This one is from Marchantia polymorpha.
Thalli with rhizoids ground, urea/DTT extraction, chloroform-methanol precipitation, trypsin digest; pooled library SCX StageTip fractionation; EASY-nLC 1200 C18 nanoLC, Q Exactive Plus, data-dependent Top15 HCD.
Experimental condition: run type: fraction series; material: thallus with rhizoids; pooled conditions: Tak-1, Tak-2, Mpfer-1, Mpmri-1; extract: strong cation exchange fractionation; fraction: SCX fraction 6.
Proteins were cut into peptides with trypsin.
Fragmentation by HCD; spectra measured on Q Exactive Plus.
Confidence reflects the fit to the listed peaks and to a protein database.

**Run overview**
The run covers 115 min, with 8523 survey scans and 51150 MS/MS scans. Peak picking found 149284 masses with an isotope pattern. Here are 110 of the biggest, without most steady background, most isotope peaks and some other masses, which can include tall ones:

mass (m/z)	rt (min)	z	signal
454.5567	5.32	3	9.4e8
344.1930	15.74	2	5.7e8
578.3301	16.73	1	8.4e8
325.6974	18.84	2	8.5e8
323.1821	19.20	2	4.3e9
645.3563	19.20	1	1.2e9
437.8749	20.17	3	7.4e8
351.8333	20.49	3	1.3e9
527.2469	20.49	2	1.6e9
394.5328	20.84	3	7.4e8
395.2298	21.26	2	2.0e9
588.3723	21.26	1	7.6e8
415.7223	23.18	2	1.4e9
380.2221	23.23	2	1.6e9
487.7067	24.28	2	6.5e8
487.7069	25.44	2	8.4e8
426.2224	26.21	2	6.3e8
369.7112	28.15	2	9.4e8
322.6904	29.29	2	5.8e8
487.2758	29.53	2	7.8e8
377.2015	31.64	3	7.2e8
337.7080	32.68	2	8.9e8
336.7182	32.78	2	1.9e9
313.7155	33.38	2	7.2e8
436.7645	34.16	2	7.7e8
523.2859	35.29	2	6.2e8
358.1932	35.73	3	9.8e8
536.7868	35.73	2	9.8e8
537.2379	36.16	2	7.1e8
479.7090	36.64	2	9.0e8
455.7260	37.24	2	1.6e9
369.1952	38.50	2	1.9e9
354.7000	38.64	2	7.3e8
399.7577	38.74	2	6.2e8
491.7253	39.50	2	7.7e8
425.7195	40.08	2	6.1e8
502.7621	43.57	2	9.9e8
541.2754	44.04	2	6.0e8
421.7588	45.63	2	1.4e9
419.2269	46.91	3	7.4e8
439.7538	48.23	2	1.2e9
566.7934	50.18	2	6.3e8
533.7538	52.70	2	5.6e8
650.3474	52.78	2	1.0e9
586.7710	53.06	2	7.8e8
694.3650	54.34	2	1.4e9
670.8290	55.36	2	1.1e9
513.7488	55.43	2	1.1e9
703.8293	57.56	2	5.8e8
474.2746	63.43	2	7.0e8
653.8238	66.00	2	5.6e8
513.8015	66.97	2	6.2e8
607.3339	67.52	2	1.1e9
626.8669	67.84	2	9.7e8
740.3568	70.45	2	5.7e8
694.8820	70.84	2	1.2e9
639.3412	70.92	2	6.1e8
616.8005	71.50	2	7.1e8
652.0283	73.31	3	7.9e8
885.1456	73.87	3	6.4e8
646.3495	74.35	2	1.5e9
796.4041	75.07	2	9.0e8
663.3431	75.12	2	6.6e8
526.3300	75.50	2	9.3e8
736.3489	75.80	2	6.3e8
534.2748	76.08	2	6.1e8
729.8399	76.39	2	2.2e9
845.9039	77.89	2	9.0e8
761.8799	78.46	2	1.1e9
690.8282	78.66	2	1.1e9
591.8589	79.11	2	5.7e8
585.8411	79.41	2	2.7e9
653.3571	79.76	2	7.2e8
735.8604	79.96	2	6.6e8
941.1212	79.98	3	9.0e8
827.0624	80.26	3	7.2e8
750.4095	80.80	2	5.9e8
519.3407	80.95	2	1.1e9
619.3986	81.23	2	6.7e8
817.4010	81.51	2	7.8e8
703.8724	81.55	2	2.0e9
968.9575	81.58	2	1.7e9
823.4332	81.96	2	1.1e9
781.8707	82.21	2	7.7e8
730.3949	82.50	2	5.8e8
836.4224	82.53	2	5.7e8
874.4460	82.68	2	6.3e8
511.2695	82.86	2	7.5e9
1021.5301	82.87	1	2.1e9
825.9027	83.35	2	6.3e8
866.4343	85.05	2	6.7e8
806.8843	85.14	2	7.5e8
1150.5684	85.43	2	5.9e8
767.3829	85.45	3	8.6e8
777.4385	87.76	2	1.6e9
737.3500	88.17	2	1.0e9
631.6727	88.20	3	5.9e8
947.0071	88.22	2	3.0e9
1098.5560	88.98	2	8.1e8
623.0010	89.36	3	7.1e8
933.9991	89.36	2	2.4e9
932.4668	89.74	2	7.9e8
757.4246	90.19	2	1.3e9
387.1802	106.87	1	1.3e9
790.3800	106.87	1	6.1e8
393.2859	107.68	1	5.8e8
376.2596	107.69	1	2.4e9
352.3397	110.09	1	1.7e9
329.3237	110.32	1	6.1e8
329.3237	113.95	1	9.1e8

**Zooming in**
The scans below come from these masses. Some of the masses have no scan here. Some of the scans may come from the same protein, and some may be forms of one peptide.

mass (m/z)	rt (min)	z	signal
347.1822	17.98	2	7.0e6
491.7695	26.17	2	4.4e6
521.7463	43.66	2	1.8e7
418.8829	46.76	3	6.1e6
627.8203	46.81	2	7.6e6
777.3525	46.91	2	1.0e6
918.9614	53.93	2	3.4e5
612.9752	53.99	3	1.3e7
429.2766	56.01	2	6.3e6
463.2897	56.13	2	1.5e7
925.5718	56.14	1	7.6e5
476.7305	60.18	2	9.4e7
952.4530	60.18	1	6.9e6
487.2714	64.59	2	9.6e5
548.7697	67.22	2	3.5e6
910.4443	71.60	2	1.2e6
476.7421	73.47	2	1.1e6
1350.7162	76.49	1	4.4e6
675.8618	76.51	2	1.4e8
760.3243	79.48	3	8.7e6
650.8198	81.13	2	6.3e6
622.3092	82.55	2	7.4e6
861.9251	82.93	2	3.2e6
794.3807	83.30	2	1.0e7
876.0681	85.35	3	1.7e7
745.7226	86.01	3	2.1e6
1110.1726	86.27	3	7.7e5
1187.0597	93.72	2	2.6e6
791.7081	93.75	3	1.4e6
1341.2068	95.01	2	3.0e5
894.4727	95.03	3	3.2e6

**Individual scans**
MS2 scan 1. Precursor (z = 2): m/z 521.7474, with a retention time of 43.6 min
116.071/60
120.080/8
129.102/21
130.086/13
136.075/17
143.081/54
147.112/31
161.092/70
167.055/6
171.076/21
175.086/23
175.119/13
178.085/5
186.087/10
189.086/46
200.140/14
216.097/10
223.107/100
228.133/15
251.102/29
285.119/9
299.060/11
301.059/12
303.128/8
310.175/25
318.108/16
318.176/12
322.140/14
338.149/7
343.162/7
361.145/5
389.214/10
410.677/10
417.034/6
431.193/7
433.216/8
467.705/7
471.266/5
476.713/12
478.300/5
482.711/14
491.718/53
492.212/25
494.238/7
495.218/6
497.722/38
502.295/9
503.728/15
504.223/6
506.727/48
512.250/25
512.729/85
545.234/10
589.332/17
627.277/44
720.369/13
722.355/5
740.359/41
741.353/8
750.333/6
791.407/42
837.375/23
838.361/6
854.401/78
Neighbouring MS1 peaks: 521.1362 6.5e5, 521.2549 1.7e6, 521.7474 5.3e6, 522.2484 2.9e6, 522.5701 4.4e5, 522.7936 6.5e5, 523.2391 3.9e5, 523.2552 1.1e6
Top candidate: none found

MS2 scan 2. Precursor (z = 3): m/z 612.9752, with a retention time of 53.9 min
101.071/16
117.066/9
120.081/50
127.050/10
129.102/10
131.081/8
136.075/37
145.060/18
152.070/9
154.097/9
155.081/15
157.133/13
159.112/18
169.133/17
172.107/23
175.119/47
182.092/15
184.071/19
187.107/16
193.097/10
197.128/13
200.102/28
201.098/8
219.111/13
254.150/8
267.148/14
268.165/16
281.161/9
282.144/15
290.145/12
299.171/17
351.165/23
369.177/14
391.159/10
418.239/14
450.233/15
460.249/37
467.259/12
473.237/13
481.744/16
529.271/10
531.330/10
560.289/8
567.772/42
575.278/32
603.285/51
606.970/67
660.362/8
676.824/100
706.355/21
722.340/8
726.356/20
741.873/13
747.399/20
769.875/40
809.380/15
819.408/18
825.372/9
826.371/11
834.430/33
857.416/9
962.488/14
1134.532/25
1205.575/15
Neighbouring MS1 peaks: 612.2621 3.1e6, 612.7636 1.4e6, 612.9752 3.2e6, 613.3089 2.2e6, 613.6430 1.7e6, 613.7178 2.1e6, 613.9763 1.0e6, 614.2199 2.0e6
Top candidate: QAVSVFAGDQSSEIKDR (0.99)
Source protein: Beta-adaptin-like protein (AXG93_669s1180, A0A176WAC2)
Peak identities:
| m/z | ion |
|---|---|
| 101.071 | a1 |
| 120.081 | F immonium |
| 159.112 | VS-CO internal |
| 172.107 | a2 |
| 175.119 | y1 |
| 182.092 | b2-H2O |
| 187.107 | VS internal |
| 200.102 | b2 |
| 219.111 | FA internal |
| 281.161 | b3-H2O |
| 282.144 | b3-NH3 |
| 290.145 | y2 |
| 299.171 | b3 |
| 369.177 | b4-NH3 |
| 391.159 | FAGD internal |
| 418.239 | y3 |
| 467.259 | b5-H2O |
| 473.237 | y8-NH3^2 |
| 481.744 | y8^2 |
| 567.772 | y10^2 |
| 603.285 | y11^2 |
| 606.970 | precursor-H2O^3 |
| 660.362 | y5 |
| 676.824 | y12^2 |
| 726.356 | y13^2 |
| 747.399 | y6 |
| 769.875 | y14^2 |
| 819.408 | y15^2 |
| 834.430 | y7 |
| 857.416 | b9-H2O |
| 962.488 | y8 |
| 1134.532 | y10 |
| 1205.575 | y11 |

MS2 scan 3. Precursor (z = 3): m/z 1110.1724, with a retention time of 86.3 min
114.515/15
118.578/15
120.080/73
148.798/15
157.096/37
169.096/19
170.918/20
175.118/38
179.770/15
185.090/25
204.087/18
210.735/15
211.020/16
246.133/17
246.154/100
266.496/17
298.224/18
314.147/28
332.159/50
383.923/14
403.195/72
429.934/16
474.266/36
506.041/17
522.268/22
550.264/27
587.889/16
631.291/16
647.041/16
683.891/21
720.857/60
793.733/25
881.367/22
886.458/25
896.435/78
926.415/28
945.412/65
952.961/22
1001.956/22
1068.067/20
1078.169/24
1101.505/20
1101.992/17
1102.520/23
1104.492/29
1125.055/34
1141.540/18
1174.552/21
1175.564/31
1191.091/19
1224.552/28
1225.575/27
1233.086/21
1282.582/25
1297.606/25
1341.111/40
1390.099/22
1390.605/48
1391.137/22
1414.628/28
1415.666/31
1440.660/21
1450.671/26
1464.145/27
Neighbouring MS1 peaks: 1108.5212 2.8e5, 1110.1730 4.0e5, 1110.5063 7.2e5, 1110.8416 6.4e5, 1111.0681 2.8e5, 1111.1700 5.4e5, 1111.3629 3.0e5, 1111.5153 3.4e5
Top candidate: SPFAFSEDTGSSIIGPQS[Phospho]PGREDLPSDIDAR (0.90)
Source protein: Beta-adaptin-like protein (AXG93_669s1180, A0A176WAC2)
Peak identities:
| m/z | ion |
|---|---|
| 120.080 | F immonium |
| 157.096 | a2 |
| 175.118 | y1 |
| 185.090 | b2 |
| 246.154 | y2 |
| 314.147 | b3-H2O |
| 332.159 | b3 |
| 403.195 | b4 |
| 474.266 | y4 |
| 522.268 | a5 |
| 550.264 | b5 |
| 720.857 | y13^2 |
| 881.367 | b8 |
| 886.458 | y8 |
| 896.435 | y17-H3PO4^2 |
| 945.412 | y17^2 |
| 952.961 | y18-H3PO4^2 |
| 1001.956 | y18^2 |
| 1104.492 | precursor-NH3^3 |
| 1125.055 | y22-H3PO4^2 |
| 1175.564 | y23-H3PO4^2 |
| 1224.552 | y23^2 |
| 1233.086 | y24-H3PO4^2 |
| 1297.606 | y25-H3PO4^2 |
| 1341.111 | y26-H3PO4^2 |
| 1390.099 | y26^2 |
| 1390.605 | y26^2 13C |

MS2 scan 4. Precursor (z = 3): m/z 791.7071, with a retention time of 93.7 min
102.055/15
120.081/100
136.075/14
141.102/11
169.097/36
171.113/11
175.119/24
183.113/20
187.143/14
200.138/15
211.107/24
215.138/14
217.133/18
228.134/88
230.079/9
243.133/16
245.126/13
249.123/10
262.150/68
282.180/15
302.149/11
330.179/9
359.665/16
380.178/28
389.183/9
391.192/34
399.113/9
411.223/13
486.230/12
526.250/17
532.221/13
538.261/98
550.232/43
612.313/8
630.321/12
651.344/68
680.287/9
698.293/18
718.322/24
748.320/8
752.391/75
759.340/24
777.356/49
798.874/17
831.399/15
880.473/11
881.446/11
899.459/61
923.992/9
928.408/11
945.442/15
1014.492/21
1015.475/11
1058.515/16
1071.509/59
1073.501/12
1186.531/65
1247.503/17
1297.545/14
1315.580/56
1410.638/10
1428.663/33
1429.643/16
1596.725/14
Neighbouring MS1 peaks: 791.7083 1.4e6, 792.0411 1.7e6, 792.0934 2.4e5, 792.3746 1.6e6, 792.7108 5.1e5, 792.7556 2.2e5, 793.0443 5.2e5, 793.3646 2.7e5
Top candidate: LNPFGTM[Oxidation]PALEDGDFTLFESR (0.99)
Source protein: glutathione transferase (AXG93_2752s2040, A0A176VTQ0)
Peak identities:
| m/z | ion |
|---|---|
| 102.055 | E immonium |
| 120.081 | F immonium |
| 141.102 | PA-CO internal |
| 169.097 | PA internal |
| 175.119 | y1 |
| 187.143 | TL-CO internal |
| 200.138 | a2 |
| 211.107 | b2-NH3 |
| 215.138 | TL internal |
| 228.134 | b2 |
| 243.133 | LE internal |
| 245.126 | y2-NH3 |
| 249.123 | FT internal |
| 262.150 | y2 |
| 282.180 | PAL internal |
| 302.149 | PFG internal |
| 391.192 | y3 |
| 411.223 | PALE internal |
| 526.250 | PALED internal |
| 538.261 | y4 |
| 550.232 | PFGTM[Oxidation] internal |
| 612.313 | b6-H2O |
| 630.321 | b6 |
| 651.344 | y5 |
| 752.391 | y6 |
| 759.340 | b7-H2O |
| 777.356 | b7 |
| 798.874 | y14^2 |
| 881.446 | y7-H2O |
| 899.459 | y7 |
| 928.408 | b9-NH3 |
| 945.442 | b9 |
| 1014.492 | y8 |
| 1071.509 | y9 |
| 1073.501 | y19^2 |
| 1186.531 | y10 |
| 1315.580 | y11 |
| 1410.638 | y12-H2O |
| 1428.663 | y12 |

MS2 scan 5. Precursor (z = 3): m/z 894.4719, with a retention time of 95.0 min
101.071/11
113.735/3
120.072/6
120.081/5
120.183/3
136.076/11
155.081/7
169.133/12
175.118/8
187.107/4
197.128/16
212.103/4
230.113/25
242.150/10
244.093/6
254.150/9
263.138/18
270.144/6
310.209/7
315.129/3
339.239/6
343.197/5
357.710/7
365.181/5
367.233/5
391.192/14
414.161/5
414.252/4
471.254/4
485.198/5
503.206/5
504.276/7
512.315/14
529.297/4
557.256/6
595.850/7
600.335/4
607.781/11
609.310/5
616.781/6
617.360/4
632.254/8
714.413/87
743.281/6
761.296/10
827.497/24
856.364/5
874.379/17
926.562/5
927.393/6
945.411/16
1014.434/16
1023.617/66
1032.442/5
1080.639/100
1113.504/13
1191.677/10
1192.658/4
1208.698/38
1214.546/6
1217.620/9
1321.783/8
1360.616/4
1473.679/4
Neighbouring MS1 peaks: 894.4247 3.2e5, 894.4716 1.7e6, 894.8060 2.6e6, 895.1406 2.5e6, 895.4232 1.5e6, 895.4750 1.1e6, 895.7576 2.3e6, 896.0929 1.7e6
Top candidate: AGDSTAEELASVTQLQGPVLPIISER (0.99)
Source protein: 60S ribosomal protein L13 (AXG93_891s1000, A0A176VM06)
Peak identities:
| m/z | ion |
|---|---|
| 101.071 | a2 |
| 155.081 | GP internal |
| 169.133 | PV-CO internal |
| 175.118 | y1 |
| 187.107 | SV internal |
| 197.128 | PV internal |
| 212.103 | TQ-H2O internal |
| 230.113 | TQ internal |
| 242.150 | QL internal |
| 244.093 | b3 |
| 254.150 | GPV internal |
| 310.209 | PVL internal |
| 343.197 | TQL internal |
| 357.710 | y6^2 |
| 367.233 | GPVL internal |
| 391.192 | y3 |
| 414.161 | b5-H2O |
| 414.252 | y7^2 |
| 471.254 | TQLQ internal |
| 485.198 | b6-H2O |
| 503.206 | b6 |
| 504.276 | y4 |
| 512.315 | y9^2 |
| 595.850 | y11-H2O^2 |
| 600.335 | y5-NH3 |
| 617.360 | y5 |
| 632.254 | b7 |
| 714.413 | y6 |
| 743.281 | b8-H2O |
| 761.296 | b8 |
| 827.497 | y7 |
| 856.364 | b9-H2O |
| 874.379 | b9 |
| 926.562 | y8 |
| 927.393 | b10-H2O |
| 945.411 | b10 |
| 1014.434 | b11-H2O |
| 1023.617 | y9 |
| 1032.442 | b11 |
| 1080.639 | y10 |
| 1113.504 | b12-H2O |
| 1191.677 | y11-NH3 |
| 1208.698 | y11 |
| 1214.546 | b13-H2O |
| 1321.783 | y12 |
| 1360.616 | b14 |

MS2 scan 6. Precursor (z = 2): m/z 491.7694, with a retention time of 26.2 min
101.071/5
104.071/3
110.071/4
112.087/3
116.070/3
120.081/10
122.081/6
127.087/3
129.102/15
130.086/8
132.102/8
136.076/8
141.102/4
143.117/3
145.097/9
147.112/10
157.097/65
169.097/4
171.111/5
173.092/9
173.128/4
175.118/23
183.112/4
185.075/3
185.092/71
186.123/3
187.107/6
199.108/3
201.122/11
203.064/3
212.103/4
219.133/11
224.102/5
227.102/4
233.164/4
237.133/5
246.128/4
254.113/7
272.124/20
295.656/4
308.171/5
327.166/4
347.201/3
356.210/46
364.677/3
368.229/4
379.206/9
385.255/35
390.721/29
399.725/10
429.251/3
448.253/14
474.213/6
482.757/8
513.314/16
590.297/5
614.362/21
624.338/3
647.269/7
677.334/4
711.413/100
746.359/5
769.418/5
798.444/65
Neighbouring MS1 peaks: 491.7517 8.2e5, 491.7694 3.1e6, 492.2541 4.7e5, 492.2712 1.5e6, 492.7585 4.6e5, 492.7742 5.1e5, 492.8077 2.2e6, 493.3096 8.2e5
Top candidate: SPSPTQPIR (0.99)
Source protein: Beta-adaptin-like protein (AXG93_669s1180, A0A176WAC2)
Peak identities:
| m/z | ion |
|---|---|
| 101.071 | Q immonium |
| 112.087 | R-NH3 immonium |
| 157.097 | a2 |
| 171.111 | PT-CO internal |
| 175.118 | y1 |
| 185.092 | b2 |
| 199.108 | PT internal |
| 254.113 | b3-H2O |
| 272.124 | b3 |
| 327.166 | PTQ internal |
| 347.201 | y6-H2O^2 |
| 356.210 | y6^2 |
| 368.229 | y3-NH3 |
| 385.255 | y3 |
| 390.721 | y7-H2O^2 |
| 399.725 | y7^2 |
| 448.253 | y8^2 |
| 513.314 | y4 |
| 614.362 | y5 |
| 711.413 | y6 |
| 798.444 | y7 |

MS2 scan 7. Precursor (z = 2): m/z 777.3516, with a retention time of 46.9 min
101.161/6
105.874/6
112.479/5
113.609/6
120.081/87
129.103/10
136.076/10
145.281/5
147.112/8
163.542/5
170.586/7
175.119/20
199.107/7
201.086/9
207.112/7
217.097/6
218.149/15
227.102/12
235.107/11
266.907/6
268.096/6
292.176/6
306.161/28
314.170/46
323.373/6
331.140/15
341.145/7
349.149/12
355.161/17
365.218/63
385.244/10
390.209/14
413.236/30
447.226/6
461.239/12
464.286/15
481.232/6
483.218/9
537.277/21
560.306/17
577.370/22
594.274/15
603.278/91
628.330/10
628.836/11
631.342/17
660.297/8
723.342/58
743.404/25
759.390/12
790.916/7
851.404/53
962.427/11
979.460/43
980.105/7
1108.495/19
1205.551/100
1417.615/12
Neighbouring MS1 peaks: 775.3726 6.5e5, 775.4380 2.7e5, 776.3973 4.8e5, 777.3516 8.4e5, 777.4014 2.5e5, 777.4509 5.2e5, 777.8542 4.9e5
Top candidate: FSNPEQQGEFTNR (0.99)
Source protein: glutathione transferase (AXG93_2752s2040, A0A176VTQ0)
Peak identities:
| m/z | ion |
|---|---|
| 120.081 | F immonium |
| 175.119 | y1 |
| 199.107 | PE-CO internal |
| 207.112 | a2 |
| 217.097 | b2-H2O |
| 227.102 | PE internal |
| 235.107 | b2 |
| 331.140 | b3-H2O |
| 341.145 | NPE internal |
| 349.149 | b3 |
| 355.161 | PEQ internal |
| 390.209 | y3 |
| 481.232 | y8-H2O^2 |
| 483.218 | PEQQ internal |
| 537.277 | y4 |
| 594.274 | y10-H2O^2 |
| 603.278 | y10^2 |
| 660.297 | y11^2 |
| 723.342 | y6 |
| 851.404 | y7 |
| 962.427 | y8-NH3 |
| 979.460 | y8 |
| 1108.495 | y9 |
| 1205.551 | y10 |

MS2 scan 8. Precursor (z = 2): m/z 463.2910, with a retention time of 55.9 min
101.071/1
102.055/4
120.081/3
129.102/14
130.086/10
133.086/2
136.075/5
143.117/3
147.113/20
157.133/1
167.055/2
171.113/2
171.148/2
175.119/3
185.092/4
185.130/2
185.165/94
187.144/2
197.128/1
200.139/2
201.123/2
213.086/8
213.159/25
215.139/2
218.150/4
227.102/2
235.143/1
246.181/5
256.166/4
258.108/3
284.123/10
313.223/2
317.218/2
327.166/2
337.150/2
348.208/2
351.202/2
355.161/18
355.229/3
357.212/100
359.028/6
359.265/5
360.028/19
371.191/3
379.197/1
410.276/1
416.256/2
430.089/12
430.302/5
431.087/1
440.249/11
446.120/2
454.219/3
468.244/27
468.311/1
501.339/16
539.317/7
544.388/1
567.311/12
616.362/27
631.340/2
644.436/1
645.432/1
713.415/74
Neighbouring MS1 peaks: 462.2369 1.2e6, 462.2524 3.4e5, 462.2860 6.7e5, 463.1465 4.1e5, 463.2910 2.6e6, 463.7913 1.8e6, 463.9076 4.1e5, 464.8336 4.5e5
Top candidate: LVPDAALVK (0.99)
Source protein: glutathione transferase (AXG93_2752s2040, A0A176VTQ0)
Peak identities:
| m/z | ion |
|---|---|
| 129.102 | y1-H2O |
| 130.086 | y1-NH3 |
| 147.113 | y1 |
| 157.133 | AL-CO internal |
| 185.092 | PD-CO internal |
| 185.130 | AL internal |
| 185.165 | a2 |
| 197.128 | VP internal |
| 213.086 | PD internal |
| 213.159 | b2 |
| 246.181 | y2 |
| 256.166 | AAL internal |
| 258.108 | DAA internal |
| 284.123 | PDA internal |
| 348.208 | y7-H2O^2 |
| 355.161 | PDAA internal |
| 357.212 | y7^2 |
| 359.265 | y3 |
| 371.191 | DAAL internal |
| 430.302 | y4 |
| 468.244 | PDAAL internal |
| 501.339 | y5 |
| 539.317 | a6 |
| 567.311 | b6 |
| 616.362 | y6 |
| 713.415 | y7 |

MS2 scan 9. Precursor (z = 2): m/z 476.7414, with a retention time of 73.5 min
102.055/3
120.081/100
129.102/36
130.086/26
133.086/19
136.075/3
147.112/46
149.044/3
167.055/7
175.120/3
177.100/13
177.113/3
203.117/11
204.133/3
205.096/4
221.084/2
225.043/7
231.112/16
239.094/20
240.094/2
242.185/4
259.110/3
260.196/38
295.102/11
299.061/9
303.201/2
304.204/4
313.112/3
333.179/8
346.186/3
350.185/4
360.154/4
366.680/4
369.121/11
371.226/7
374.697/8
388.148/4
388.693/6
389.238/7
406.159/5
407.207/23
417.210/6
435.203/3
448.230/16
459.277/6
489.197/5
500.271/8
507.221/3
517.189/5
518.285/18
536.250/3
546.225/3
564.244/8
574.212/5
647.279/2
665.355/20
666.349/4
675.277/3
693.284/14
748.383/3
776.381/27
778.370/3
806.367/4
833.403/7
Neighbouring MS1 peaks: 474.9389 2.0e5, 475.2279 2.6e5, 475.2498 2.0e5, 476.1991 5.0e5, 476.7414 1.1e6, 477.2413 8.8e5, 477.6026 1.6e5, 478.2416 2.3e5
Top candidate: GFT[Dehydrated]FEELK (0.90)
Source protein: 60S ribosomal protein L13 (AXG93_891s1000, A0A176VM06)
Peak identities:
| m/z | ion |
|---|---|
| 102.055 | E immonium |
| 120.081 | F immonium |
| 129.102 | y1-H2O |
| 130.086 | y1-NH3 |
| 147.112 | y1 |
| 177.100 | a2 |
| 203.117 | FT[Dehydrated]-CO internal |
| 205.096 | b2 |
| 231.112 | FT[Dehydrated] internal |
| 242.185 | y2-H2O |
| 260.196 | y2 |
| 333.179 | y5^2 |
| 360.154 | T[Dehydrated]FE internal |
| 371.226 | y3-H2O |
| 374.697 | y6^2 |
| 388.148 | FEE-H2O internal |
| 389.238 | y3 |
| 406.159 | FEE internal |
| 407.207 | a4 |
| 435.203 | b4 |
| 448.230 | y7^2 |
| 489.197 | T[Dehydrated]FEE internal |
| 500.271 | y4-H2O |
| 507.221 | FT[Dehydrated]FE internal |
| 518.285 | y4 |
| 536.250 | a5 |
| 546.225 | b5-H2O |
| 564.244 | b5 |
| 665.355 | y5 |
| 675.277 | b6-H2O |
| 693.284 | b6 |
| 748.383 | y6 |
| 778.370 | a7 |
| 806.367 | b7 |

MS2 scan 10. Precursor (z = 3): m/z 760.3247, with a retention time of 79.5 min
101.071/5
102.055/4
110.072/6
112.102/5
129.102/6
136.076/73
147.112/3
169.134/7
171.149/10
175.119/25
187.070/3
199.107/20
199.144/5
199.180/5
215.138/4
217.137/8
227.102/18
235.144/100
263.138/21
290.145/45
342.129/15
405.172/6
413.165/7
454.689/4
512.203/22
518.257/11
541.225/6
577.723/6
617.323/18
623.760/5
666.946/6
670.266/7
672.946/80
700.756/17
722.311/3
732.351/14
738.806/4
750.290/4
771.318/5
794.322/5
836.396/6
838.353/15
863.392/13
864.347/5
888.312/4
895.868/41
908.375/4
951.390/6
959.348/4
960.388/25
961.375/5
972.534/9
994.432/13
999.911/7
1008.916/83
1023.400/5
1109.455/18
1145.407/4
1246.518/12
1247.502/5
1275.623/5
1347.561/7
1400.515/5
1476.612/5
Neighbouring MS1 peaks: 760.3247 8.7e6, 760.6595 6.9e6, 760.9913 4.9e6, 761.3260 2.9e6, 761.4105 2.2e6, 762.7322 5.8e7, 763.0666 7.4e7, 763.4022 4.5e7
Top candidate: YVPEDAQETHDMMDVLDDR (0.99)
Source protein: Beta-adaptin-like protein (AXG93_669s1180, A0A176WAC2)
Peak identities:
| m/z | ion |
|---|---|
| 101.071 | Q immonium |
| 102.055 | E immonium |
| 110.072 | H immonium |
| 136.076 | Y immonium |
| 175.119 | y1 |
| 187.070 | DA internal |
| 199.107 | PE-CO internal |
| 227.102 | PE internal |
| 235.144 | a2 |
| 263.138 | b2 |
| 290.145 | y2 |
| 342.129 | PED internal |
| 405.172 | y3 |
| 413.165 | PEDA internal |
| 518.257 | y4 |
| 541.225 | PEDAQ internal |
| 617.323 | y5 |
| 623.760 | y10^2 |
| 670.266 | PEDAQE internal |
| 672.946 | y17^3 |
| 732.351 | y6 |
| 738.806 | y12^2 |
| 794.322 | y13-NH3^2 |
| 838.353 | y14^2 |
| 863.392 | y7 |
| 895.868 | y15^2 |
| 951.390 | y16-H2O^2 |
| 960.388 | y16^2 |
| 994.432 | y8 |
| 999.911 | y17-H2O^2 |
| 1008.916 | y17^2 |
| 1109.455 | y9 |
| 1246.518 | y10 |
| 1347.561 | y11 |
| 1476.612 | y12 |

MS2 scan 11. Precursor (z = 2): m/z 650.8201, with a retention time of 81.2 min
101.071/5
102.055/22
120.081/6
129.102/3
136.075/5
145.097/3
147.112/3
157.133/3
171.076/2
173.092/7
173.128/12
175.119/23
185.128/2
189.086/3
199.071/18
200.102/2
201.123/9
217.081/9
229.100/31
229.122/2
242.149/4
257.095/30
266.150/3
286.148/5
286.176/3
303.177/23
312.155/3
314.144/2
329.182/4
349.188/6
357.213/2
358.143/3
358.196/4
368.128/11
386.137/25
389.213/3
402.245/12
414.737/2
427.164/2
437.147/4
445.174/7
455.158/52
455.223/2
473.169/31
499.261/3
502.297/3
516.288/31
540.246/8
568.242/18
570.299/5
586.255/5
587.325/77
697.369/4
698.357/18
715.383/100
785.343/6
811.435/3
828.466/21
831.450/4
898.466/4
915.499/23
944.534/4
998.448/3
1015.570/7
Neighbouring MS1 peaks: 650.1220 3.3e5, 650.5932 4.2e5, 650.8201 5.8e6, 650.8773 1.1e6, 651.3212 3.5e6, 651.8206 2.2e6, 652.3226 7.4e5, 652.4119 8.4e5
Top candidate: C[Pyro-carbamidomethyl]LESLQANVQR (0.75)
Source protein: 60S ribosomal protein L13 (AXG93_891s1000, A0A176VM06), if the peptide is right
Peak identities:
| m/z | ion |
|---|---|
| 101.071 | Q immonium |
| 102.055 | E immonium |
| 173.128 | SL-CO internal |
| 175.119 | y1 |
| 189.086 | ES-CO internal |
| 199.071 | ES-H2O internal |
| 200.102 | QA internal |
| 201.123 | SL internal |
| 217.081 | ES internal |
| 229.100 | a2 |
| 242.149 | LQ internal |
| 257.095 | b2 |
| 286.148 | y2-NH3 |
| 303.177 | y2 |
| 314.144 | QAN internal |
| 329.182 | SLQ internal |
| 358.143 | a3 |
| 358.196 | y6^2 |
| 368.128 | b3-H2O |
| 386.137 | b3 |
| 402.245 | y3 |
| 414.737 | y7^2 |
| 445.174 | a4 |
| 455.158 | b4-H2O |
| 473.169 | b4 |
| 499.261 | y4-NH3 |
| 516.288 | y4 |
| 568.242 | b5-H2O |
| 570.299 | y5-NH3 |
| 586.255 | b5 |
| 587.325 | y5 |
| 698.357 | y6-NH3 |
| 715.383 | y6 |
| 785.343 | b7 |
| 811.435 | y7-NH3 |
| 828.466 | y7 |
| 898.466 | y8-NH3 |
| 915.499 | y8 |

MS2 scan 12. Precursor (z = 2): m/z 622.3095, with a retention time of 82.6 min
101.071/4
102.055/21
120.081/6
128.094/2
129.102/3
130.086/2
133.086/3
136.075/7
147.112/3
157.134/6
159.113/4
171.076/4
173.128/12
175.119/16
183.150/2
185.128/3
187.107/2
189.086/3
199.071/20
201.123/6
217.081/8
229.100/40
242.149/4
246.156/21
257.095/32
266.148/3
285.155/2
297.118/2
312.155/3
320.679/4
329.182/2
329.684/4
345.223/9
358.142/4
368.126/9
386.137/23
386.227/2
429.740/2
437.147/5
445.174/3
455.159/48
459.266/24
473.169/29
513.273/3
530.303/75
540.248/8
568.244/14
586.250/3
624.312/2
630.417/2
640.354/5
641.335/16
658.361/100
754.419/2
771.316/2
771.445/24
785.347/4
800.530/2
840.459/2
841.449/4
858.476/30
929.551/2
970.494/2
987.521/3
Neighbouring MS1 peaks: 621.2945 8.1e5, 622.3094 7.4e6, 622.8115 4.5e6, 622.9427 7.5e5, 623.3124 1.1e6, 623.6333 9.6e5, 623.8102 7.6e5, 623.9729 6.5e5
Top candidate: C[Pyro-carbamidomethyl]LESLQANVAR (0.75)
Source protein: a variant or close relative of 60S ribosomal protein L13 (AXG93_891s1000, A0A176VM06), if the peptide is right
Peak identities:
| m/z | ion |
|---|---|
| 101.071 | Q immonium |
| 102.055 | E immonium |
| 173.128 | SL-CO internal |
| 175.119 | y1 |
| 189.086 | ES-CO internal |
| 199.071 | ES-H2O internal |
| 201.123 | SL internal |
| 217.081 | ES internal |
| 229.100 | a2 |
| 242.149 | LQ internal |
| 246.156 | y2 |
| 257.095 | b2 |
| 285.155 | ANV internal |
| 329.182 | SLQ internal |
| 329.684 | y6^2 |
| 345.223 | y3 |
| 358.142 | a3 |
| 368.126 | b3-H2O |
| 386.137 | b3 |
| 386.227 | y7^2 |
| 429.740 | y8^2 |
| 445.174 | a4 |
| 455.159 | b4-H2O |
| 459.266 | y4 |
| 473.169 | b4 |
| 513.273 | y5-NH3 |
| 530.303 | y5 |
| 568.244 | b5-H2O |
| 586.250 | b5 |
| 641.335 | y6-NH3 |
| 658.361 | y6 |
| 754.419 | y7-NH3 |
| 771.445 | y7 |
| 785.347 | b7 |
| 840.459 | y8-H2O |
| 841.449 | y8-NH3 |
| 858.476 | y8 |
| 970.494 | y9-NH3 |
| 987.521 | y9 |

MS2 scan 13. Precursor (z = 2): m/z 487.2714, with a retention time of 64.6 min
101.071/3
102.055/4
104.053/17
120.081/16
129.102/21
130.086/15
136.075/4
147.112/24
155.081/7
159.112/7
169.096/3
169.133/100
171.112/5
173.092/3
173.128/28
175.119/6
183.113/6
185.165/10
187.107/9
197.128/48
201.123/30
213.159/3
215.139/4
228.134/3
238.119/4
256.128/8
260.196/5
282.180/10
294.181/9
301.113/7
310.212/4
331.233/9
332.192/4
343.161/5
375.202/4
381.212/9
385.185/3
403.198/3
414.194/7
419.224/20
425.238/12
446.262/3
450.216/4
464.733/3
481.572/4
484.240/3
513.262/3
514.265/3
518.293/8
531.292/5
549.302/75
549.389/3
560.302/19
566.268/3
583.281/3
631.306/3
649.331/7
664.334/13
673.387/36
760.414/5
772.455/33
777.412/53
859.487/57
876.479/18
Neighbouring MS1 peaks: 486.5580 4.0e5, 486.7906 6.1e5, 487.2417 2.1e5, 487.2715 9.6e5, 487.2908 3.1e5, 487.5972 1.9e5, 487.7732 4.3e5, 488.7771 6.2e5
Top candidate: PVLDPASFK (0.99)
Source protein: Beta-adaptin-like protein (AXG93_669s1180, A0A176WAC2)
Peak identities:
| m/z | ion |
|---|---|
| 120.081 | F immonium |
| 129.102 | y1-H2O |
| 130.086 | y1-NH3 |
| 147.112 | y1 |
| 169.096 | PA internal |
| 169.133 | a2 |
| 185.165 | VL-CO internal |
| 197.128 | b2 |
| 213.159 | VL internal |
| 238.119 | PAS-H2O internal |
| 256.128 | PAS internal |
| 294.181 | y2 |
| 310.212 | b3 |
| 381.212 | y3 |
| 403.198 | PASF internal |
| 425.238 | b4 |
| 531.292 | y5-H2O |
| 549.302 | y5 |
| 664.334 | y6 |
| 777.412 | y7 |
| 876.479 | y8 |

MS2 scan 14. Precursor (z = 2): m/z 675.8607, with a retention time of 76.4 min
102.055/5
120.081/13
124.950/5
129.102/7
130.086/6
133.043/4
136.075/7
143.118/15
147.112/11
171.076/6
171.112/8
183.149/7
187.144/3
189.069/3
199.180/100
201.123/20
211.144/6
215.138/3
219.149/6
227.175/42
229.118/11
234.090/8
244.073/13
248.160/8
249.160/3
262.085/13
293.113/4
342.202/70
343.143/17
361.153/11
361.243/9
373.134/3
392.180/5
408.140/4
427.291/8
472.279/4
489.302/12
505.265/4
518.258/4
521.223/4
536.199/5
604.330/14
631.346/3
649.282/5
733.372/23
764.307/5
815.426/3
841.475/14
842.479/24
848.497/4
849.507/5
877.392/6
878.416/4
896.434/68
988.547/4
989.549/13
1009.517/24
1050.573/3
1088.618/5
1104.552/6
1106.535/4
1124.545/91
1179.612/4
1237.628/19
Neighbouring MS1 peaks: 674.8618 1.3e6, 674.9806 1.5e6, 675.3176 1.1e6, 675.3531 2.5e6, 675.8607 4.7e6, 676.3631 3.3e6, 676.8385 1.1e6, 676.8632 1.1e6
Top candidate: ILDIYEDQLTK (0.99)
Source protein: glutathione transferase (AXG93_2752s2040, A0A176VTQ0)
Peak identities:
| m/z | ion |
|---|---|
| 102.055 | E immonium |
| 129.102 | y1-H2O |
| 130.086 | y1-NH3 |
| 136.075 | Y immonium |
| 147.112 | y1 |
| 187.144 | LT-CO internal |
| 199.180 | a2 |
| 201.123 | LD-CO internal |
| 215.138 | LT internal |
| 227.175 | b2 |
| 229.118 | LD internal |
| 248.160 | y2 |
| 293.113 | YE internal |
| 342.202 | b3 |
| 361.243 | y3 |
| 373.134 | EDQ internal |
| 392.180 | DIY internal |
| 408.140 | YED internal |
| 472.279 | y4-NH3 |
| 489.302 | y4 |
| 505.265 | y8^2 |
| 521.223 | DIYE internal |
| 536.199 | YEDQ internal |
| 604.330 | y5 |
| 733.372 | y6 |
| 878.416 | y7-H2O |
| 896.434 | y7 |
| 1009.517 | y8 |
| 1106.535 | y9-H2O |
| 1124.545 | y9 |
| 1237.628 | y10 |

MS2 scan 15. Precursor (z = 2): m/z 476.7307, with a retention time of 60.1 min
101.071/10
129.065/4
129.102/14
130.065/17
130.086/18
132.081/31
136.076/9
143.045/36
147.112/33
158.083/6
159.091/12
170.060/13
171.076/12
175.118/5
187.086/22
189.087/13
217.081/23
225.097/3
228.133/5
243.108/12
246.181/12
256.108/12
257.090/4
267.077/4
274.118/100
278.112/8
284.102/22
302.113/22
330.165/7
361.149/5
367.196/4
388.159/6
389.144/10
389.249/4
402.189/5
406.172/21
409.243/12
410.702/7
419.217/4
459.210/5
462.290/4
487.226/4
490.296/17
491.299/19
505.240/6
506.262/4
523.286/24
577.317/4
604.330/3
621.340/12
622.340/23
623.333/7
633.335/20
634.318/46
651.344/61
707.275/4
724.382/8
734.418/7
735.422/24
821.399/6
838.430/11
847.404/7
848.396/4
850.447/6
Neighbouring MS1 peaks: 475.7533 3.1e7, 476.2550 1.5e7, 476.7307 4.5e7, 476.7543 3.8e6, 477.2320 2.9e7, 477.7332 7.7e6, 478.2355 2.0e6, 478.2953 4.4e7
Top candidate: DWQNYVK (0.99)
Source protein: 60S ribosomal protein L13 (AXG93_891s1000, A0A176VM06)
Peak identities:
| m/z | ion |
|---|---|
| 101.071 | Q immonium |
| 129.102 | y1-H2O |
| 130.086 | y1-NH3 |
| 136.076 | Y immonium |
| 147.112 | y1 |
| 159.091 | W immonium |
| 243.108 | QN internal |
| 246.181 | y2 |
| 274.118 | a2 |
| 278.112 | NY internal |
| 284.102 | b2-H2O |
| 302.113 | b2 |
| 406.172 | QNY internal |
| 409.243 | y3 |
| 410.702 | y6-NH3^2 |
| 419.217 | y6^2 |
| 505.240 | QNYV internal |
| 506.262 | y4-NH3 |
| 523.286 | y4 |
| 634.318 | y5-NH3 |
| 651.344 | y5 |
| 707.275 | b5 |
Further peaks fit a co-eluting peptide: TDLMTLTR (2+, m/z 475.75): y1 175.118, b2 217.081, b3 330.165, y3 389.249, y4 490.296, y5 621.340, y6 734.418

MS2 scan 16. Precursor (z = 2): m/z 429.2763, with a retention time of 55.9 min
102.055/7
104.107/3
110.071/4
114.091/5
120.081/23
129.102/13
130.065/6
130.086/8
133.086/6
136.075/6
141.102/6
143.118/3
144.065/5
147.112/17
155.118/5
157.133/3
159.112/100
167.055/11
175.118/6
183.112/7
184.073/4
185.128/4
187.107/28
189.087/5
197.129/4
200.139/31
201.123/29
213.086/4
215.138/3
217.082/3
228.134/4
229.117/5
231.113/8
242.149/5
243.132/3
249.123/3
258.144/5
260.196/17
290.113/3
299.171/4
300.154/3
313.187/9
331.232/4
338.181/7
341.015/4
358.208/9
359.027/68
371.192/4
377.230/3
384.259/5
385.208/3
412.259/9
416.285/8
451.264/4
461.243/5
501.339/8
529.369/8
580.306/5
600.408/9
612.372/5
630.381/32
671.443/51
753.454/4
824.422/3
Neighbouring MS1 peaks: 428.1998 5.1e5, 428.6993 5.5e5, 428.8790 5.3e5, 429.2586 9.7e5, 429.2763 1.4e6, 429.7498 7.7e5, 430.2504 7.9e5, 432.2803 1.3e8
Top candidate: SVAAIGVLK (0.99)
Source protein: Beta-adaptin-like protein (AXG93_669s1180, A0A176WAC2)
Peak identities:
| m/z | ion |
|---|---|
| 129.102 | y1-H2O |
| 130.086 | y1-NH3 |
| 147.112 | y1 |
| 159.112 | a2 |
| 187.107 | b2 |
| 242.149 | VAA internal |
| 258.144 | b3 |
| 260.196 | y2 |
| 313.187 | AAIG internal |
| 416.285 | y4 |
| 529.369 | y5 |
| 600.408 | y6 |
| 671.443 | y7 |

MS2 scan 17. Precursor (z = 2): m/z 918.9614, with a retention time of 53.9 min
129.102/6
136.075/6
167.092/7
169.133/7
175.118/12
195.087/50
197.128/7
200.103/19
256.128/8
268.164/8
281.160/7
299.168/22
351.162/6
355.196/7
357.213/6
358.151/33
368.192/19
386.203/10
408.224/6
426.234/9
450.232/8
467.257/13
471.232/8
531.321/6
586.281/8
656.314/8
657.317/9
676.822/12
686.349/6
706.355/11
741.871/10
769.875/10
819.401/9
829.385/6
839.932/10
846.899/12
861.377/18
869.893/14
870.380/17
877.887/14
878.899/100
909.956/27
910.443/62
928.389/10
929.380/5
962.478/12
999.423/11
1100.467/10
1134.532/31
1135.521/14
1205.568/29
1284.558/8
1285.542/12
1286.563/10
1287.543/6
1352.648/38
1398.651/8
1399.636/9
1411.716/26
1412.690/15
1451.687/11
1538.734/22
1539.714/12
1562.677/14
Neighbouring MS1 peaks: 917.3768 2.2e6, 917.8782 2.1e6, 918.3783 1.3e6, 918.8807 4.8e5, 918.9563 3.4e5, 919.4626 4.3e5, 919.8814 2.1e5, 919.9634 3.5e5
The same neutral mass as scan 2, at another charge and at about the same time. Recurring here: scan 2's b3, y1, y8, y10, y11, y12^2, y14^2 and y15^2.
Top candidate: QAVSVFAGDQSSEIKDR (0.99)
Source protein: Beta-adaptin-like protein (AXG93_669s1180, A0A176WAC2)
Peak identities:
| m/z | ion |
|---|---|
| 175.118 | y1 |
| 200.103 | b2 |
| 281.160 | b3-H2O |
| 299.168 | b3 |
| 357.213 | IKD internal |
| 368.192 | b4-H2O |
| 386.203 | b4 |
| 467.257 | b5-H2O |
| 531.321 | y4 |
| 676.822 | y12^2 |
| 686.349 | b7-NH3 |
| 769.875 | y14^2 |
| 819.401 | y15^2 |
| 909.956 | precursor-H2O^2 |
| 910.443 | precursor-NH3^2 |
| 962.478 | y8 |
| 1134.532 | y10 |
| 1205.568 | y11 |
| 1352.648 | y12 |
| 1451.687 | y13 |
| 1538.734 | y14 |

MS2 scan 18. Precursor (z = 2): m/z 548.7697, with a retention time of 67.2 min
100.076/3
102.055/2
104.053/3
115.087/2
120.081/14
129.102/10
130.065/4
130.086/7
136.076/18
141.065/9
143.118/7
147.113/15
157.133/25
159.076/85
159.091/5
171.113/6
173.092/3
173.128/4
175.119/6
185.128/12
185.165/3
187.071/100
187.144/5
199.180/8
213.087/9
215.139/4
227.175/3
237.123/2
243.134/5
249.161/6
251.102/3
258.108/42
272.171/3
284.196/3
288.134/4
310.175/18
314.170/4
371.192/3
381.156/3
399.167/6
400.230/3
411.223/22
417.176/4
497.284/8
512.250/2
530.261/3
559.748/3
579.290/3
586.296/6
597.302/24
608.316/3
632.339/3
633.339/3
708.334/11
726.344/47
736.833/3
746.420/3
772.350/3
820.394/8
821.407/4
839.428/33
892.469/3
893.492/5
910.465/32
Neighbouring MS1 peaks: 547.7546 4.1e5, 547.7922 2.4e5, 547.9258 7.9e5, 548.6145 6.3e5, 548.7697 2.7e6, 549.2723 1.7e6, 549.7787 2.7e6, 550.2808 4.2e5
Top candidate: DAAIEWTYK (0.99)
Source protein: glutathione transferase (AXG93_2752s2040, A0A176VTQ0)
Peak identities:
| m/z | ion |
|---|---|
| 102.055 | E immonium |
| 129.102 | y1-H2O |
| 130.086 | y1-NH3 |
| 136.076 | Y immonium |
| 147.113 | y1 |
| 157.133 | AI-CO internal |
| 159.076 | a2 |
| 159.091 | W immonium |
| 185.128 | AI internal |
| 187.071 | b2 |
| 215.139 | IE-CO internal |
| 243.134 | IE internal |
| 258.108 | b3 |
| 288.134 | WT internal |
| 310.175 | y2 |
| 314.170 | AIE internal |
| 371.192 | b4 |
| 399.167 | EWT-H2O internal |
| 411.223 | y3 |
| 417.176 | EWT internal |
| 530.261 | IEWT internal |
| 579.290 | y4-H2O |
| 597.302 | y4 |
| 708.334 | y5-H2O |
| 726.344 | y5 |
| 839.428 | y6 |
| 910.465 | y7 |

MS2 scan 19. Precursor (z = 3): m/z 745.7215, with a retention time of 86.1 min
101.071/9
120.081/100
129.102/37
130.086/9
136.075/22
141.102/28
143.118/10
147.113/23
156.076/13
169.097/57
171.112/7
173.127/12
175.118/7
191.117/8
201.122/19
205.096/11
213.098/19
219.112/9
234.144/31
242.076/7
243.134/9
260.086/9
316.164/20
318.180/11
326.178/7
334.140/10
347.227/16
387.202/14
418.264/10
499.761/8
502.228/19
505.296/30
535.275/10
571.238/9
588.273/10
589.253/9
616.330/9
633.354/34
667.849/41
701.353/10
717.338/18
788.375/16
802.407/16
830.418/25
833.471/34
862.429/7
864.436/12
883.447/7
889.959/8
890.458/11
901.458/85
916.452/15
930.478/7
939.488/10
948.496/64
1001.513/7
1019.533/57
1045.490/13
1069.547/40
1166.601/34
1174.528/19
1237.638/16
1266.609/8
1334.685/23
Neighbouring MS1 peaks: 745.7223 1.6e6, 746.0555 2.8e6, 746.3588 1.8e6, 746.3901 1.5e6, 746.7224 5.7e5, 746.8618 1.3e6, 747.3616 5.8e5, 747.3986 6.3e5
Top candidate: IKADDSSLAPAFADSLQSALSK (0.99)
Source protein: Beta-adaptin-like protein (AXG93_669s1180, A0A176WAC2)
Peak identities:
| m/z | ion |
|---|---|
| 101.071 | Q immonium |
| 120.081 | F immonium |
| 129.102 | y1-H2O |
| 130.086 | y1-NH3 |
| 141.102 | AP-CO internal |
| 147.113 | y1 |
| 169.097 | AP internal |
| 191.117 | AF-CO internal |
| 201.122 | y4-NH3^2 |
| 219.112 | AF internal |
| 234.144 | y2 |
| 316.164 | PAF internal |
| 334.140 | FAD internal |
| 347.227 | y3 |
| 387.202 | APAF internal |
| 418.264 | y4 |
| 499.761 | b10^2 |
| 502.228 | PAFAD internal |
| 505.296 | y5 |
| 535.275 | b11^2 |
| 616.330 | y6-NH3 |
| 633.354 | y6 |
| 667.849 | y13^2 |
| 717.338 | b7 |
| 830.418 | b8 |
| 833.471 | y8 |
| 883.447 | b9-H2O |
| 901.458 | b9 |
| 930.478 | y9-H2O |
| 948.496 | y9 |
| 1001.513 | b20^2 |
| 1019.533 | y10 |
| 1069.547 | b11 |
| 1166.601 | y11 |
| 1237.638 | y12 |
| 1334.685 | y13 |

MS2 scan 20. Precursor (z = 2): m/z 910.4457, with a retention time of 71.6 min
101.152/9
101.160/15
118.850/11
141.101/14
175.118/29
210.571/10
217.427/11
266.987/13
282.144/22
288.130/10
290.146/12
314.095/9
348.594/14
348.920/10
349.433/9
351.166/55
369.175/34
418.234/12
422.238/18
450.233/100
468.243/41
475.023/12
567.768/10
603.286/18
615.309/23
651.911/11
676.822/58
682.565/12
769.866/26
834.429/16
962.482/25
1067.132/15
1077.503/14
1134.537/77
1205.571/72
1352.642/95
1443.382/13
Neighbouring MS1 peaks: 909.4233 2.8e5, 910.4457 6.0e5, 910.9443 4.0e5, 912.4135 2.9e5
Against scan 2, the neutral mass is about 17.03 Da lighter. The peaks in common include scan 2's y7, y8, y10, y10^2, y11, y11^2, y12^2 and y14^2. Shifted by that mass: scan 2's b3 to 282.144.
Top candidate: [Gln->pyro-Glu]-QAVSVFAGDQSSEIKDR (0.99)
Source protein: Beta-adaptin-like protein (AXG93_669s1180, A0A176WAC2)
Peak identities:
| m/z | ion |
|---|---|
| 175.118 | y1 |
| 282.144 | b3 |
| 290.146 | y2 |
| 351.166 | b4-H2O |
| 369.175 | b4 |
| 418.234 | y3 |
| 450.233 | b5-H2O |
| 468.243 | b5 |
| 567.768 | y10^2 |
| 603.286 | y11^2 |
| 615.309 | b6 |
| 676.822 | y12^2 |
| 769.866 | y14^2 |
| 834.429 | y7 |
| 962.482 | y8 |
| 1077.503 | y9 |
| 1134.537 | y10 |
| 1205.571 | y11 |
| 1352.642 | y12 |

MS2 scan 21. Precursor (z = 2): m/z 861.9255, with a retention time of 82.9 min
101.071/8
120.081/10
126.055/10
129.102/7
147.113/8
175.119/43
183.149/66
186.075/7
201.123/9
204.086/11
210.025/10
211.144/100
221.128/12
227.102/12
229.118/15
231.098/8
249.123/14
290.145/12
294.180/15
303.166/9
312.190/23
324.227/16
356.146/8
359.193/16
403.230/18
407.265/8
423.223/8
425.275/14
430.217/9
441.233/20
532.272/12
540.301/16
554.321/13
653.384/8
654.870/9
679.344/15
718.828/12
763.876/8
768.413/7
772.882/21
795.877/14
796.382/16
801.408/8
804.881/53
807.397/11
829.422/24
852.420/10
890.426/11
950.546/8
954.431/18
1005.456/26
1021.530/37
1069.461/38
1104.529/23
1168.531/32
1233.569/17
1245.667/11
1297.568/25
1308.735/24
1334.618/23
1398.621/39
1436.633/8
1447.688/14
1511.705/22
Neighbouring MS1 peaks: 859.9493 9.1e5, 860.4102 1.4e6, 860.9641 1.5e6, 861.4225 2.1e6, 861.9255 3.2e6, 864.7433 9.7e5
Top candidate: no peptide assigned

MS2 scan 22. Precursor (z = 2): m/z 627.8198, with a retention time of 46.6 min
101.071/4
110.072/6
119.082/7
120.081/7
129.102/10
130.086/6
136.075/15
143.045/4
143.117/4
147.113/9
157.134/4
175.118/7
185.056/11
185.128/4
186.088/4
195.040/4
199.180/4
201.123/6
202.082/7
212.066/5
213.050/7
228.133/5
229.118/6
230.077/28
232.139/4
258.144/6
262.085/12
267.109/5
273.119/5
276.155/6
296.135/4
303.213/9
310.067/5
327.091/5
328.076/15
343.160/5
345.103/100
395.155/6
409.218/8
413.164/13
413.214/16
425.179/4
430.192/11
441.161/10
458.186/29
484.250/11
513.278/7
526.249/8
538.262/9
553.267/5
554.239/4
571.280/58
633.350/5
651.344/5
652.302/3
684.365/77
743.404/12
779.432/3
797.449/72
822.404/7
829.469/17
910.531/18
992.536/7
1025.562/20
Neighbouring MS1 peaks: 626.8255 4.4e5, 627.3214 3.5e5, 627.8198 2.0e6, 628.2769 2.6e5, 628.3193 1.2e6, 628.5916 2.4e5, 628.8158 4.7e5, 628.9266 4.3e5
Top candidate: DNDLLLSAHEK (0.99)
Source protein: Beta-adaptin-like protein (AXG93_669s1180, A0A176WAC2)
Peak identities:
| m/z | ion |
|---|---|
| 110.072 | H immonium |
| 129.102 | y1-H2O |
| 130.086 | y1-NH3 |
| 147.113 | y1 |
| 201.123 | LS internal |
| 202.082 | a2 |
| 212.066 | b2-H2O |
| 213.050 | b2-NH3 |
| 229.118 | DL internal |
| 230.077 | b2 |
| 258.144 | y2-H2O |
| 267.109 | HE internal |
| 276.155 | y2 |
| 296.135 | SAH internal |
| 327.091 | b3-H2O |
| 328.076 | b3-NH3 |
| 343.160 | NDL internal |
| 345.103 | b3 |
| 409.218 | LSAH internal |
| 413.214 | y3 |
| 425.179 | SAHE internal |
| 430.192 | a4 |
| 441.161 | b4-NH3 |
| 458.186 | b4 |
| 484.250 | y4 |
| 513.278 | y9^2 |
| 553.267 | b5-H2O |
| 554.239 | b5-NH3 |
| 779.432 | y7-H2O |
| 797.449 | y7 |
| 910.531 | y8 |
| 1025.562 | y9 |

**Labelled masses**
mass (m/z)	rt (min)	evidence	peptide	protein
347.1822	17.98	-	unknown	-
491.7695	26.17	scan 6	SPSPTQPIR	Beta-adaptin-like protein (A0A176WAC2)
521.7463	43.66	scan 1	unknown	-
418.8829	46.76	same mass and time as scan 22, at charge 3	DNDLLLSAHEK	Beta-adaptin-like protein (A0A176WAC2)
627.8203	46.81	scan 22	DNDLLLSAHEK	Beta-adaptin-like protein (A0A176WAC2)
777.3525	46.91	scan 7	FSNPEQQGEFTNR	glutathione transferase (A0A176VTQ0)
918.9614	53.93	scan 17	QAVSVFAGDQSSEIKDR	Beta-adaptin-like protein (A0A176WAC2)
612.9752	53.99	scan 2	QAVSVFAGDQSSEIKDR	Beta-adaptin-like protein (A0A176WAC2)
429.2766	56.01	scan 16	SVAAIGVLK	Beta-adaptin-like protein (A0A176WAC2)
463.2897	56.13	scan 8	LVPDAALVK	glutathione transferase (A0A176VTQ0)
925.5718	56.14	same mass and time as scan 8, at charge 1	LVPDAALVK	glutathione transferase (A0A176VTQ0)
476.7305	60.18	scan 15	DWQNYVK	60S ribosomal protein L13 (A0A176VM06)
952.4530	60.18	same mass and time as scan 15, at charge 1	DWQNYVK	60S ribosomal protein L13 (A0A176VM06)
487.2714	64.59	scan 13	PVLDPASFK	Beta-adaptin-like protein (A0A176WAC2)
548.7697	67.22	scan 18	DAAIEWTYK	glutathione transferase (A0A176VTQ0)
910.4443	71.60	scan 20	[Gln->pyro-Glu]-QAVSVFAGDQSSEIKDR	Beta-adaptin-like protein (A0A176WAC2)
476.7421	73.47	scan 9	GFT[Dehydrated]FEELK	60S ribosomal protein L13 (A0A176VM06)
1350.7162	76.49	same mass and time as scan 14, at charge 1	ILDIYEDQLTK	glutathione transferase (A0A176VTQ0)
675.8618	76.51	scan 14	ILDIYEDQLTK	glutathione transferase (A0A176VTQ0)
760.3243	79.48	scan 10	YVPEDAQETHDMMDVLDDR	Beta-adaptin-like protein (A0A176WAC2)
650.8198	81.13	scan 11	C[Pyro-carbamidomethyl]LESLQANVQR (uncertain)	60S ribosomal protein L13 (A0A176VM06), if the peptide is right
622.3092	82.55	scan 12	C[Pyro-carbamidomethyl]LESLQANVAR (uncertain)	a variant or close relative of 60S ribosomal protein L13 (A0A176VM06), if the peptide is right
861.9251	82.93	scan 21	unknown	-
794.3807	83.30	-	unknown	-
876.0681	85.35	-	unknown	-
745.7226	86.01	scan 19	IKADDSSLAPAFADSLQSALSK	Beta-adaptin-like protein (A0A176WAC2)
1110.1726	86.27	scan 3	SPFAFSEDTGSSIIGPQS[Phospho]PGREDLPSDIDAR	Beta-adaptin-like protein (A0A176WAC2)
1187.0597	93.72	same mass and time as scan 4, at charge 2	LNPFGTM[Oxidation]PALEDGDFTLFESR	glutathione transferase (A0A176VTQ0)
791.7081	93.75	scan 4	LNPFGTM[Oxidation]PALEDGDFTLFESR	glutathione transferase (A0A176VTQ0)
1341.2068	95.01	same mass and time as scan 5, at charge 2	AGDSTAEELASVTQLQGPVLPIISER	60S ribosomal protein L13 (A0A176VM06)
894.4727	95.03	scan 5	AGDSTAEELASVTQLQGPVLPIISER	60S ribosomal protein L13 (A0A176VM06)

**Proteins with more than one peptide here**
- Scans 2, 3, 6, 10, 13, 16, 17, 19, 20 and 22: 8 peptides of Beta-adaptin-like protein (AXG93_669s1180, A0A176WAC2). These scans cover residues 141-149, 239-257, 596-612, 638-679, 712-720, 767-775 and 859-880 of its 884 residues.
- Scans 4, 7, 8, 14 and 18: 5 peptides of glutathione transferase (AXG93_2752s2040, A0A176VTQ0). These scans cover residues 47-67, 114-131, 140-150 and 176-188 of its 222 residues.
- Scans 5, 9 and 15: 3 peptides of 60S ribosomal protein L13 (AXG93_891s1000, A0A176VM06). These scans cover residues 16-22, 74-81 and 135-160 of its 208 residues. Scans 11 and 12 may belong here too.